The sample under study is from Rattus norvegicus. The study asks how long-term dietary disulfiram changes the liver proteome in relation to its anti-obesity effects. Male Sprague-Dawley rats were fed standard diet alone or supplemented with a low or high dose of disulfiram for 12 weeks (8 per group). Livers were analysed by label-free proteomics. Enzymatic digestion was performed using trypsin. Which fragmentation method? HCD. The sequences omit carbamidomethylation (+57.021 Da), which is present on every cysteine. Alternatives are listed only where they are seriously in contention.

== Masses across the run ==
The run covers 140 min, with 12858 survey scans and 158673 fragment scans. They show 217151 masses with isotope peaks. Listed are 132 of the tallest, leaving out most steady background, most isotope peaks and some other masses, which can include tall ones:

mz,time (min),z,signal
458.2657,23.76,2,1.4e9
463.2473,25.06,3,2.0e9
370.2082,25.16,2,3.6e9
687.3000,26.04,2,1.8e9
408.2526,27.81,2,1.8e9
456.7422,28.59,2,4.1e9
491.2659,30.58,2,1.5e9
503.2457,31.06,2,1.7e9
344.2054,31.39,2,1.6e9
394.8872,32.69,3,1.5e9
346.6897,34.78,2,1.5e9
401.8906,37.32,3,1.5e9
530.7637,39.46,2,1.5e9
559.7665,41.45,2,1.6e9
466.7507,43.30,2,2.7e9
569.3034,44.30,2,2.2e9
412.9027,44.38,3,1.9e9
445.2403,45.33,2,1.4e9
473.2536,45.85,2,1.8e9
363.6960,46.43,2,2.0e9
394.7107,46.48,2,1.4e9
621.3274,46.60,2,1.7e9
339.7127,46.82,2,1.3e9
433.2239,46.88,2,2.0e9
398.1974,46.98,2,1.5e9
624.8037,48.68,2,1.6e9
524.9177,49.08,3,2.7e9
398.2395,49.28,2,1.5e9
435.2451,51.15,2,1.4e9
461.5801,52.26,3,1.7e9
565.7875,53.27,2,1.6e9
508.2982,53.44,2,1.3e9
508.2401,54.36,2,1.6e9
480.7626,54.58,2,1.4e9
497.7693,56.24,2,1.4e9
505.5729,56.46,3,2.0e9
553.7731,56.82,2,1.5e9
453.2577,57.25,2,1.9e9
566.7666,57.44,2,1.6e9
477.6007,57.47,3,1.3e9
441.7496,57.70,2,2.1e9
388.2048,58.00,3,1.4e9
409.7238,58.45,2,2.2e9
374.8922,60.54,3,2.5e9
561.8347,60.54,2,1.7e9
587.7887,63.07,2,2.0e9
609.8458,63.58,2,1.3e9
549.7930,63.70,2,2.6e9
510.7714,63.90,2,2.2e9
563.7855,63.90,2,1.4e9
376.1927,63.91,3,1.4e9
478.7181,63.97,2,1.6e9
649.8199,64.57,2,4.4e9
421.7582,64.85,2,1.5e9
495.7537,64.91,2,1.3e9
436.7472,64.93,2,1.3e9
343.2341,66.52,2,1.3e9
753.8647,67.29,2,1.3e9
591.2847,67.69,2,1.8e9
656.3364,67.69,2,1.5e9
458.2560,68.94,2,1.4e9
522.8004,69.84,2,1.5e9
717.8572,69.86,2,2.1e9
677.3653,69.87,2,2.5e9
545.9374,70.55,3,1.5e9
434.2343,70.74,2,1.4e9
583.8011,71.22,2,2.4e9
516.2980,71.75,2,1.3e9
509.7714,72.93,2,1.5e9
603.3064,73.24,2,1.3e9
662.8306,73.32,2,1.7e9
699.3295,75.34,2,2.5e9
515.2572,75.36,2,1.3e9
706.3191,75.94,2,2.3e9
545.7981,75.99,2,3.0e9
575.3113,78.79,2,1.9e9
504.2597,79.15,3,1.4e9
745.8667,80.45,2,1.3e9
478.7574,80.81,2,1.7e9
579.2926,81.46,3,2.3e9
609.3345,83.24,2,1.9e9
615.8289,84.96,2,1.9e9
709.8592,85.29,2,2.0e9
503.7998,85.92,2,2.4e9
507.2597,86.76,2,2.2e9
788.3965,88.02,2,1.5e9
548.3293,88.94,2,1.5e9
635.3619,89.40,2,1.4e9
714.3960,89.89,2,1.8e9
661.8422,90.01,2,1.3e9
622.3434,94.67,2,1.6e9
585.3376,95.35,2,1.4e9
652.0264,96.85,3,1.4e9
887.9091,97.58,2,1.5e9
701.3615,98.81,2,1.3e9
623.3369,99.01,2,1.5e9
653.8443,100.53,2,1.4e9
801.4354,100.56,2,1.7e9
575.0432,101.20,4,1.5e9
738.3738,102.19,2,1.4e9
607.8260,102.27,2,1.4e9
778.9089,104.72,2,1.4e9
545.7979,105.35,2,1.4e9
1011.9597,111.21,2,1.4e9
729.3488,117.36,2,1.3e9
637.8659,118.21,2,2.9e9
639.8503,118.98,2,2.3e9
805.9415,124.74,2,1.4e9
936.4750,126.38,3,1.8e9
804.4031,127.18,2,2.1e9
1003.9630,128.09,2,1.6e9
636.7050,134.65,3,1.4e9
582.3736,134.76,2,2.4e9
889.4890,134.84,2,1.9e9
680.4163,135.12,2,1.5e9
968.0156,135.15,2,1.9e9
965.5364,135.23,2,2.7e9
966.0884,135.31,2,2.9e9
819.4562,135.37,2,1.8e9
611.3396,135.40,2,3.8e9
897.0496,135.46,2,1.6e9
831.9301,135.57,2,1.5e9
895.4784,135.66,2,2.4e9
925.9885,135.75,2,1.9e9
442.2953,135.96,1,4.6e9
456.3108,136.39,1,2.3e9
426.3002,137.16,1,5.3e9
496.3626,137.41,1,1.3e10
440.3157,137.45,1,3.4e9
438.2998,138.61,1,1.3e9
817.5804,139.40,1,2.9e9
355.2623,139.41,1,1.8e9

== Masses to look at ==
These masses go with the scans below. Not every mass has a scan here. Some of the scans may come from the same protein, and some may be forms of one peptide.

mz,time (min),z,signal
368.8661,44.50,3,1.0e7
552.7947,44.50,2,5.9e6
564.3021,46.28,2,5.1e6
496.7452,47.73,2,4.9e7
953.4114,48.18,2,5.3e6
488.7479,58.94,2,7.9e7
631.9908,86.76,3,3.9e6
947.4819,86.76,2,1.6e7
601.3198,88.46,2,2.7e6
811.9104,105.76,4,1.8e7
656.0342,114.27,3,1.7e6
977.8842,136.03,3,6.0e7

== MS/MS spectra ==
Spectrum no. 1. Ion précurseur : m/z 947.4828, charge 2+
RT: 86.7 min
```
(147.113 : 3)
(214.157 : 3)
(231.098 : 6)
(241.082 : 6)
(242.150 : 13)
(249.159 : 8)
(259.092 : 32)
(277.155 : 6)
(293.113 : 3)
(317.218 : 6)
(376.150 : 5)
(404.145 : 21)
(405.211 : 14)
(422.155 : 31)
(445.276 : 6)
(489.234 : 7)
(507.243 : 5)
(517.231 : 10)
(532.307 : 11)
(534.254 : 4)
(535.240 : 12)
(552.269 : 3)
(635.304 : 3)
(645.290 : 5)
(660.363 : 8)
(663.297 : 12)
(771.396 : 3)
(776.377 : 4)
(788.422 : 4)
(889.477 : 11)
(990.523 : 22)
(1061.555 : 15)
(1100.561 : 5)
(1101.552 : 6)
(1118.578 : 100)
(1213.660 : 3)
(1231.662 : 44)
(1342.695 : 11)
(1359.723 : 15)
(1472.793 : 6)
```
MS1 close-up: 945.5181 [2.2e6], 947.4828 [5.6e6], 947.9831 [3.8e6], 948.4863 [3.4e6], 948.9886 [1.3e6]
Ion assignments: y1 +K at 147.113 | y3 +GL at 317.218 | y4 +Q at 445.276 | y5 +S at 532.307 | y6 +Q at 660.363 | y7 +Q at 788.422 | y8 +T at 889.477 | y9 +T at 990.523 | y10 +A at 1061.555 | y11 +G at 1118.578 | y12 +I at 1231.662 | y13 +Q at 1359.723 | y14 +L at 1472.793 | b2 +EE at 259.092 | b3 +Y at 422.155 | b4 +L at 535.240 | b5 +Q at 663.297 | b6 +I at 776.377 | y7-NH3 at 771.396 | y11-H2O at 1100.561 | y11-NH3 at 1101.552 | y12-H2O at 1213.660 | y13-NH3 at 1342.695 | b2-H2O at 241.082 | b3-H2O at 404.145 | b4-H2O at 517.231 | b5-H2O at 645.290 | a2 at 231.098 | a4 at 507.243 | a5 at 635.304 | int(LQ-CO) at 214.157 | int(LQ) at 242.150 | int(YL-CO) at 249.159 | int(YL) at 277.155 | int(EY) at 293.113 | int(YLQ) at 405.211 | int(EYLQ) at 534.254
Leading candidate: EEYLQIGATTQQSQGLK (prob. 99%)
Source protein: a variant or close relative of Liver carboxylesterase 1F (Ces1f, Q64573)

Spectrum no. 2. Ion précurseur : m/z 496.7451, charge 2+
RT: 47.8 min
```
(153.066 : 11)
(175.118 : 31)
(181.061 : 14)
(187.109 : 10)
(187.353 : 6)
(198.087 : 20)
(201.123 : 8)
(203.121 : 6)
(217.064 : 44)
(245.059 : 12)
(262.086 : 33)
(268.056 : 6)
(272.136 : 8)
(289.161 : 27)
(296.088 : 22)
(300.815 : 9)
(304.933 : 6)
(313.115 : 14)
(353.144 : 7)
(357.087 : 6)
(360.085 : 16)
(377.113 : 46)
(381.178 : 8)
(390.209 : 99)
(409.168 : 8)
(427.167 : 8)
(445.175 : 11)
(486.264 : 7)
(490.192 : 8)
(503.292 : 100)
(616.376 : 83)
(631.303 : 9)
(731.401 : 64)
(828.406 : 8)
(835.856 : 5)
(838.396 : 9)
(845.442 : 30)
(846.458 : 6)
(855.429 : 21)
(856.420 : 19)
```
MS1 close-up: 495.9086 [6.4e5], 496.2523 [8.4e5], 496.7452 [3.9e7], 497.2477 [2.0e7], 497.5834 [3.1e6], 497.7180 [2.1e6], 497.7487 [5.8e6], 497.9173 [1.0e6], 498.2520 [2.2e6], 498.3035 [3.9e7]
Ion assignments: y1 +R at 175.118 | y2 +N at 289.161 | y3 +T at 390.209 | y4 +L at 503.292 | y5 +L at 616.376 | y6 +D at 731.401 | y7 +N at 845.442 | b2 +M(ox)N at 262.086 | b3 +D at 377.113 | b4 +L at 490.192 | y2-NH3 at 272.136 | y4-NH3 at 486.264 | b2-CH4SO at 198.087 | b2-NH3 at 245.059 | b3-CH4SO at 313.115 | b3-NH3 at 360.085
Leading candidate: M(ox)NDLLTNR (prob. 99%)
Source protein: Liver carboxylesterase 1F (Ces1f, Q64573) (or a close relative)

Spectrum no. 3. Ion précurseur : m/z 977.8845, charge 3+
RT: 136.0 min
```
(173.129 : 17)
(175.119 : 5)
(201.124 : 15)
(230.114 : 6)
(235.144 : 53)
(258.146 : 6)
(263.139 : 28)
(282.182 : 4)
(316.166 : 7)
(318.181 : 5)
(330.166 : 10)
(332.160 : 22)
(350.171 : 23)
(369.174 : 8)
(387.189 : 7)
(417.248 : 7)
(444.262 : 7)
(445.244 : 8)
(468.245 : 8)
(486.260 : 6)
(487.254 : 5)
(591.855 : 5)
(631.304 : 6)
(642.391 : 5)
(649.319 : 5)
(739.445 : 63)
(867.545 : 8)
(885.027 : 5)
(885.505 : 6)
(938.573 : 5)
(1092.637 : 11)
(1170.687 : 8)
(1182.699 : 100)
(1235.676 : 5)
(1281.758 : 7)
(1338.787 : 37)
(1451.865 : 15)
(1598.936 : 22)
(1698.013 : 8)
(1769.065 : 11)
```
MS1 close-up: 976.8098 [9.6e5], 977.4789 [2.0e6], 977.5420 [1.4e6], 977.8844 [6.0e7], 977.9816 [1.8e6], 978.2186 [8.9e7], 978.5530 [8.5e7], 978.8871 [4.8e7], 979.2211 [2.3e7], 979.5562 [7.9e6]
Ion assignments: y1 +R at 175.119 | y6 at 642.391 | y7 +P at 739.445 | y8 +K at 867.545 | y9 +A at 938.573 | y11 +PF at 1182.699 | y11^2+ at 591.855 | y12 +V at 1281.758 | y13 +G at 1338.787 | y14 +L at 1451.865 | y15 +F at 1598.936 | y16 +V at 1698.013 | y17 +A at 1769.065 | y17^2+ at 885.027 | y21^2+ at 1092.637 | y23^2+ +GV at 1170.687 | b2 +YV at 263.139 | b3 +S at 350.171 | b6 +LEG at 649.319 | b3-H2O at 332.160 | b4-H2O at 445.244 | b6-H2O at 631.304 | a2 at 235.144 | int(SL-CO) at 173.129 | int(SL) at 201.124 | int(TQ) at 230.114 | int(GVT) at 258.146 | int(PFA) at 316.166 | int(AVF) at 318.181 | int(SLE) at 330.166 | int(SLEG) at 387.189 | int(VAVF) at 417.248 | int(PFAK) at 444.262
Leading candidate: YVSLEGVTQSVAVFLGVPFAKPPLGSLR (prob. 99%)
Source protein: Liver carboxylesterase 1F (Ces1f, Q64573)

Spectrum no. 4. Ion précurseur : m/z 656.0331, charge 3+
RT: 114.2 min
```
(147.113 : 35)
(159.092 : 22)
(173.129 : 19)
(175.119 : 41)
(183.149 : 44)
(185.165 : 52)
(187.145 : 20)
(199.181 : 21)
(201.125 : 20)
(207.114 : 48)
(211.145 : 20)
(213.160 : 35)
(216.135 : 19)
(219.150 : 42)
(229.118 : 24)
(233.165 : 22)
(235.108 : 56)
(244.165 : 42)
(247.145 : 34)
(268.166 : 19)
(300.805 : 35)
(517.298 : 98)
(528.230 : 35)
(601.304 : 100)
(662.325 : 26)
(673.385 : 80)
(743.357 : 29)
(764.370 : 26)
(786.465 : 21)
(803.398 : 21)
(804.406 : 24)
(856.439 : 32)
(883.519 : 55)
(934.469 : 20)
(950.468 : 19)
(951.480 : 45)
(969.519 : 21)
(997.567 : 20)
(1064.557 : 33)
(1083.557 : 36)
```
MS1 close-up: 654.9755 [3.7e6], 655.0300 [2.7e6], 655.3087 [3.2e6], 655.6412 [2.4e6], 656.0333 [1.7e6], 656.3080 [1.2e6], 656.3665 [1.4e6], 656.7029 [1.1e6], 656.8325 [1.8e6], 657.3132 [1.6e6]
Ion assignments: y1 +K at 147.113 | y5 at 517.298 | y7 +GV at 673.385 | y8 +L at 786.465 | y9 +P at 883.519 | y10 +N at 997.567 | b2 +SK at 216.135 | b7 at 743.357 | b8 +I at 856.439 | b9 +L at 969.519 | b10 +N at 1083.557 | int(PLG) at 268.166 | int(PLDSD) at 528.230
Leading candidate: SKPLDSDILNPLGVPSVSK (prob. 99%)
Source protein: Guided entry of tail-anchored proteins factor CAMLG (Camlg, Q6DGG9)

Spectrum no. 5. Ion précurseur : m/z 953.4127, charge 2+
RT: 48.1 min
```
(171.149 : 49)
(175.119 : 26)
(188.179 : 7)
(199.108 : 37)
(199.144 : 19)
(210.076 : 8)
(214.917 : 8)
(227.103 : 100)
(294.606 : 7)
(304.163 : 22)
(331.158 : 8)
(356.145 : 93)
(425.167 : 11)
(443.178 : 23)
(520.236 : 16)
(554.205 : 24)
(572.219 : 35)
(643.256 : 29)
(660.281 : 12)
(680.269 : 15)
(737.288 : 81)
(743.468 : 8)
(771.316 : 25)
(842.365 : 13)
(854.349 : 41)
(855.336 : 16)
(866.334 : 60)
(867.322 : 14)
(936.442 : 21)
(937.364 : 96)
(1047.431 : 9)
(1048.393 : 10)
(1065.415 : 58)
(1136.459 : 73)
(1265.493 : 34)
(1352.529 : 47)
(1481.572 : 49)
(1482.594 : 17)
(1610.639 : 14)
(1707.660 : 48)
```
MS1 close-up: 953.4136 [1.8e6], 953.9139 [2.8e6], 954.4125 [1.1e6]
Ion assignments: y1 +R at 175.119 | y2 +E at 304.163 | y4 +SE at 520.236 | y5 +C at 680.269 | y6 +G at 737.288 | y7 +E at 866.334 | y8 +A at 937.364 | y9 +Q at 1065.415 | y10 +A at 1136.459 | y11 +E at 1265.493 | y12 +S at 1352.529 | y13 +E at 1481.572 | y14 +E at 1610.639 | y15 +P at 1707.660 | y15^2+ at 854.349 | b2 +VV at 199.144 | y9-H2O at 1047.431 | y9-NH3 at 1048.393 | a2 at 171.149 | int(PE-CO) at 199.108 | int(PE) at 227.103 | int(PEE) at 356.145 | int(PEES) at 443.178 | int(PEESE) at 572.219 | int(PEESEA) at 643.256
Leading candidate: VVPEESEAQAEGCSEER (prob. 99%)
Source protein: H/ACA ribonucleoprotein complex subunit 2 (Nhp2, A6HE60)

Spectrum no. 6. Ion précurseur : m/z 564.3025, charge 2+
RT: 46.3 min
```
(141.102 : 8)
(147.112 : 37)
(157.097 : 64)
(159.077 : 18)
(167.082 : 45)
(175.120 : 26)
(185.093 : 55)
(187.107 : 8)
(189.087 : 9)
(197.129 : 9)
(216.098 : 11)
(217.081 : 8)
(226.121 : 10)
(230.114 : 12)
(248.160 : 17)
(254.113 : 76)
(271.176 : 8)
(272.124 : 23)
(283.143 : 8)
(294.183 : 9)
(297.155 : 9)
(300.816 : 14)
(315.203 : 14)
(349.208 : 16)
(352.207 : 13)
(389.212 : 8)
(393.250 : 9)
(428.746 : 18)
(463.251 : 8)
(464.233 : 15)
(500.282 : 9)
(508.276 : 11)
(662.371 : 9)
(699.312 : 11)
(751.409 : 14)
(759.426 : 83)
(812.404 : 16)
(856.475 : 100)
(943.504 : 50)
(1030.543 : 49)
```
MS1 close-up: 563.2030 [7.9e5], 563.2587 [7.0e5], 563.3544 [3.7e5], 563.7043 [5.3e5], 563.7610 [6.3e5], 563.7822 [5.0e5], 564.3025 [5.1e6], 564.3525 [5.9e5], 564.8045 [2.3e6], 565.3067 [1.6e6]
Ion assignments: y1 +K at 147.112 | y2 +T at 248.160 | y3 +T at 349.208 | y4 +D at 464.233 | y6 +VV at 662.371 | y7 +P at 759.426 | y8 +P at 856.475 | y8^2+ at 428.746 | y9 +S at 943.504 | y10 +S at 1030.543 | b2 +PS at 185.093 | b3 +S at 272.124 | y9-H2O^2+ at 463.251 | b2-H2O at 167.082 | b3-H2O at 254.113 | a2 at 157.097 | int(DT-CO) at 189.087 | int(PV) at 197.129 | int(DT) at 217.081 | int(PPV) at 294.183 | int(PPVV) at 393.250 | int(PPVVD) at 508.276
Leading candidate: PSSPPVVDTTK (prob. 99%)
Source protein: Liver carboxylesterase 1F (Ces1f, Q64573) (or a close relative)

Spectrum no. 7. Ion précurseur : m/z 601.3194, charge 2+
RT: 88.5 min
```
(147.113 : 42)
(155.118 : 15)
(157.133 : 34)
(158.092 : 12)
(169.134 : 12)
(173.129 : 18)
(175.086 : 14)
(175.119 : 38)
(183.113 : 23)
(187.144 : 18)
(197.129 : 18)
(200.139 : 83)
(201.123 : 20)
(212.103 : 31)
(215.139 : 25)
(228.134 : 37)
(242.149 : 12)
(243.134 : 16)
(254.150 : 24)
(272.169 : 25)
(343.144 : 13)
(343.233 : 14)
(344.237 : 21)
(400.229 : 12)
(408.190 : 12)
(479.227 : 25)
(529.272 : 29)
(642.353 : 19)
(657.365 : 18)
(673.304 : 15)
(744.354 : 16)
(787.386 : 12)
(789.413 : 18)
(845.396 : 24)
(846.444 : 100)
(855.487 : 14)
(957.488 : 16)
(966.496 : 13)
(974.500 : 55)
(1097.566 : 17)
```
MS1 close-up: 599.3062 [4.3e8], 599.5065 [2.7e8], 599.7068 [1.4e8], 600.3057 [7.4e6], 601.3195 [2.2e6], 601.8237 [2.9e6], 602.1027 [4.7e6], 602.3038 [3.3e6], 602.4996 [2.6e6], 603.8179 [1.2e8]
Ion assignments: y1 +R at 175.119 | y2 +P at 272.169 | y3 +Q at 400.229 | y4 +E at 529.272 | y5 +L at 642.353 | y6 +F at 789.413 | y7 +G at 846.444 | y8 +Q at 974.500 | b2 +NL at 228.134 | y1-NH3 at 158.092 | y8-NH3 at 957.488 | a2 at 200.139 | int(LE-CO) at 215.139 | int(LQ) at 242.149 | int(LE) at 243.134
Leading candidate: NLQGFLEQPR (prob. 99%)
Source protein: E3 ubiquitin-protein ligase UBR4 (Ubr4, Q2TL32)

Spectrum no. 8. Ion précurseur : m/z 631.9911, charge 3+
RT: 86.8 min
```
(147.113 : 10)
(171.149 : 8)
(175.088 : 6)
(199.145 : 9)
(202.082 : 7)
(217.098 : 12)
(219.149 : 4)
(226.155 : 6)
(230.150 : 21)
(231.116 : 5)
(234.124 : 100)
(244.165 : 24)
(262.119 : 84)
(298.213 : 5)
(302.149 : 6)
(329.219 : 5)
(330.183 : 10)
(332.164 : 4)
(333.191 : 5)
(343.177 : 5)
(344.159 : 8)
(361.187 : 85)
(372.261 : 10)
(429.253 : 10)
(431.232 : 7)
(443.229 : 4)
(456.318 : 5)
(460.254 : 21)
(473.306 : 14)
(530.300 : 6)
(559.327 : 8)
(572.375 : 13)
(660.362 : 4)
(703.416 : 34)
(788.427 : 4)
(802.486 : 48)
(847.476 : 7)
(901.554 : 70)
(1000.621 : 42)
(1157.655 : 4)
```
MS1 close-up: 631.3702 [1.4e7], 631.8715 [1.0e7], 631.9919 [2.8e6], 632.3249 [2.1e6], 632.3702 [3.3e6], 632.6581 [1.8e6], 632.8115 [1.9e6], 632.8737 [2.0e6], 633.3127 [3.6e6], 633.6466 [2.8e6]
Same neutral mass as scan 1, in a different charge state and at about the same time. The peaks in common include that scan's y1, y6 and y7.
Ion assignments: y1 +K at 147.113 | y6 at 660.362 | y7 +Q at 788.427
Leading candidate: EEYLQIGATTQQSQGLK (prob. 60%)
Source protein: a variant or close relative of Liver carboxylesterase 1F (Ces1f, Q64573), if the peptide is right

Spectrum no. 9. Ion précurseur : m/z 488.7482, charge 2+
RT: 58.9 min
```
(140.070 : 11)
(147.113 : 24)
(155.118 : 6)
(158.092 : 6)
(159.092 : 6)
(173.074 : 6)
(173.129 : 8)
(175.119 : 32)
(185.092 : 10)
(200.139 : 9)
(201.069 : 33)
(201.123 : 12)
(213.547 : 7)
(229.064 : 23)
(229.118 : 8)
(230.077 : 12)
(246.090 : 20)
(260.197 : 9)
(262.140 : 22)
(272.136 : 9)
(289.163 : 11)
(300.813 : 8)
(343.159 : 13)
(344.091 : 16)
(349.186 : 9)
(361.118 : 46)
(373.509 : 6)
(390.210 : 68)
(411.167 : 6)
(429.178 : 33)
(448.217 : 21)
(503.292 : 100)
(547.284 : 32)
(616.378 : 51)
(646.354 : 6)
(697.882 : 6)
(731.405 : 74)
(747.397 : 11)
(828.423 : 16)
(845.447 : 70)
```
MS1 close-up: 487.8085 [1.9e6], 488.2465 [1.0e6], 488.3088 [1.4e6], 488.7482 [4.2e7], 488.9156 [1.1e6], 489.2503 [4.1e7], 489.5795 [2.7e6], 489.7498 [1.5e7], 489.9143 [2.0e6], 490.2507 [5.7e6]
Relative to scan 2, this peptide measures about 15.99 Da lighter. The peaks in common include that scan's y1, y2, y3, y4, y5, y6 and y7. Moved by the same mass: that scan's b2 to 246.090, b3 to 361.118.
Ion assignments: y1 +R at 175.119 | y2 +N at 289.163 | y3 +T at 390.210 | y4 +L at 503.292 | y5 +L at 616.378 | y6 +D at 731.405 | y7 +N at 845.447 | b2 +MN at 246.090 | b3 +D at 361.118 | y1-NH3 at 158.092 | y2-NH3 at 272.136 | y7-NH3 at 828.423 | b2-NH3 at 229.064 | b3-NH3 at 344.091 | int(DL-CO) at 201.123 | int(DL) at 229.118 | int(ND) at 230.077 | int(NDL) at 343.159
Leading candidate: MNDLLTNR (prob. 99%)
Source protein: Liver carboxylesterase 1F (Ces1f, Q64573) (or a close relative)

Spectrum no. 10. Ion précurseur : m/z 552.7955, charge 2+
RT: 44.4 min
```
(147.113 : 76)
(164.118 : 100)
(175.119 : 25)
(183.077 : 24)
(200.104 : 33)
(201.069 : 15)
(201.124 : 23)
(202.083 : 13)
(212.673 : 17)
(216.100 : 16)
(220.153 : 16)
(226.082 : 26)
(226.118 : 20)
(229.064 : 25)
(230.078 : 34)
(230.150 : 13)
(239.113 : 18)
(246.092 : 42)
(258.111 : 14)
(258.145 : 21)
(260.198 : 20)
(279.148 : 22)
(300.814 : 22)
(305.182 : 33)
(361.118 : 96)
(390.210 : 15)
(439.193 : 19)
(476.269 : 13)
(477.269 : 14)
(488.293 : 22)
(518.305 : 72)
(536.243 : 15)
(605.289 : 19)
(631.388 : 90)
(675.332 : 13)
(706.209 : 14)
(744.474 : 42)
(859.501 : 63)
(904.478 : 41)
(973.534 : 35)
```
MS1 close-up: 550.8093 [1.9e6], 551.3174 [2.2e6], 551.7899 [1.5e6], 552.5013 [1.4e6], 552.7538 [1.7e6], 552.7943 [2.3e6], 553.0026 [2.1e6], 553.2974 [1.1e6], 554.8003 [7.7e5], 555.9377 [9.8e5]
Against scan 9, the neutral mass is about 128.09 Da heavier. Recurring here: scan 9's b2 and b3. Shifted by that mass: scan 9's y3 to 518.305 (y4 here), y4 to 631.388 (y5 here), y5 to 744.474 (y6 here), y6 to 859.501 (y7 here).
Ion assignments: y1 +K at 147.113 | y4 +TNR at 518.305 | y5 +L at 631.388 | y6 +L at 744.474 | y7 +D at 859.501 | b2 +MN at 246.092 | b3 +D at 361.118 | b2-NH3 at 229.064 | int(ND-CO) at 202.083 | int(TN) at 216.100 | int(ND) at 230.078
Leading candidate: MNDLLTNRK (prob. 99%)
Source protein: Liver carboxylesterase 1F (Ces1f, Q64573) (or a close relative)

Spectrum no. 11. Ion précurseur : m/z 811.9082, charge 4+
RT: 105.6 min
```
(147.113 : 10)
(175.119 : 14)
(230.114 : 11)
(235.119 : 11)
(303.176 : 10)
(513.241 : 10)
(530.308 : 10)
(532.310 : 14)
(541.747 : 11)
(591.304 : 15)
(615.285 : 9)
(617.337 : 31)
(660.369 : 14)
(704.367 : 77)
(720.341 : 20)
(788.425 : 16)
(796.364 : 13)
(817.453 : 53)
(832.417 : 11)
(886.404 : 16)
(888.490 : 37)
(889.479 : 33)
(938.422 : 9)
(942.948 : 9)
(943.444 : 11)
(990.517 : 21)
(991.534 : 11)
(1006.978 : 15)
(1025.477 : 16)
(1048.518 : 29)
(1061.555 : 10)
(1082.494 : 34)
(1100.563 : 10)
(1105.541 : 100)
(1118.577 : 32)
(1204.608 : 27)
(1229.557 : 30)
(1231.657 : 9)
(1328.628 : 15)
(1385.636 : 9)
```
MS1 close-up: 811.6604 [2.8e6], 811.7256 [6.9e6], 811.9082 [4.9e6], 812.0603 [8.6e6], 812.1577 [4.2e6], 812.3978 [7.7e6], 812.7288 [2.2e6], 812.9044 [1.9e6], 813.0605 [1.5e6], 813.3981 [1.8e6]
Ion assignments: y1 +K at 147.113 | y5 at 532.310 | y6 +Q at 660.369 | y7 +Q at 788.425 | y8 +T at 889.479 | y9 +T at 990.517 | y10 +A at 1061.555 | y11 +G at 1118.577 | y12 +I at 1231.657 | b5 at 591.304 | b14^2+ at 886.404 | b15^2+ +L at 942.948 | b16^2+ +Q at 1006.978 | y11-H2O at 1100.563 | b13-NH3^2+ at 796.364 | int(GAT) at 230.114 | b15^2+ M+1 at 943.444
Leading candidate: GLPHWPQYDQKEEYLQIGATTQQSQGLK picked at isotope +1 (prob. 90%)
Source protein: a variant or close relative of Liver carboxylesterase 1F (Ces1f, Q64573)

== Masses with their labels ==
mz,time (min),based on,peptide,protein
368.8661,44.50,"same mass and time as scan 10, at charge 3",MNDLLTNRK,Ces1f (or a close relative)
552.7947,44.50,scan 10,MNDLLTNRK,Ces1f (or a close relative)
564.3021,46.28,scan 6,PSSPPVVDTTK,Ces1f (or a close relative)
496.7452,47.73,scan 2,M(ox)NDLLTNR,Ces1f (or a close relative)
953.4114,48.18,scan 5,VVPEESEAQAEGCSEER,Nhp2
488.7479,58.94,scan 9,MNDLLTNR,Ces1f (or a close relative)
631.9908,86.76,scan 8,EEYLQIGATTQQSQGLK (uncertain),"a variant or close relative of Ces1f, if the peptide is right"
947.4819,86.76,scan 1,EEYLQIGATTQQSQGLK,a variant or close relative of Ces1f
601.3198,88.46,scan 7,NLQGFLEQPR,Ubr4
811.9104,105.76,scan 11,GLPHWPQYDQKEEYLQIGATTQQSQGLK picked at isotope +1,a variant or close relative of Ces1f
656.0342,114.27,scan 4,SKPLDSDILNPLGVPSVSK,Camlg
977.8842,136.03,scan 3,YVSLEGVTQSVAVFLGVPFAKPPLGSLR,Ces1f

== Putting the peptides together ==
- Scans 1, 2, 3, 6, 9, 10 and 11: 6 peptides of Liver carboxylesterase 1F (Ces1f, Q64573) or of its close relatives. Scan 8 may belong here too.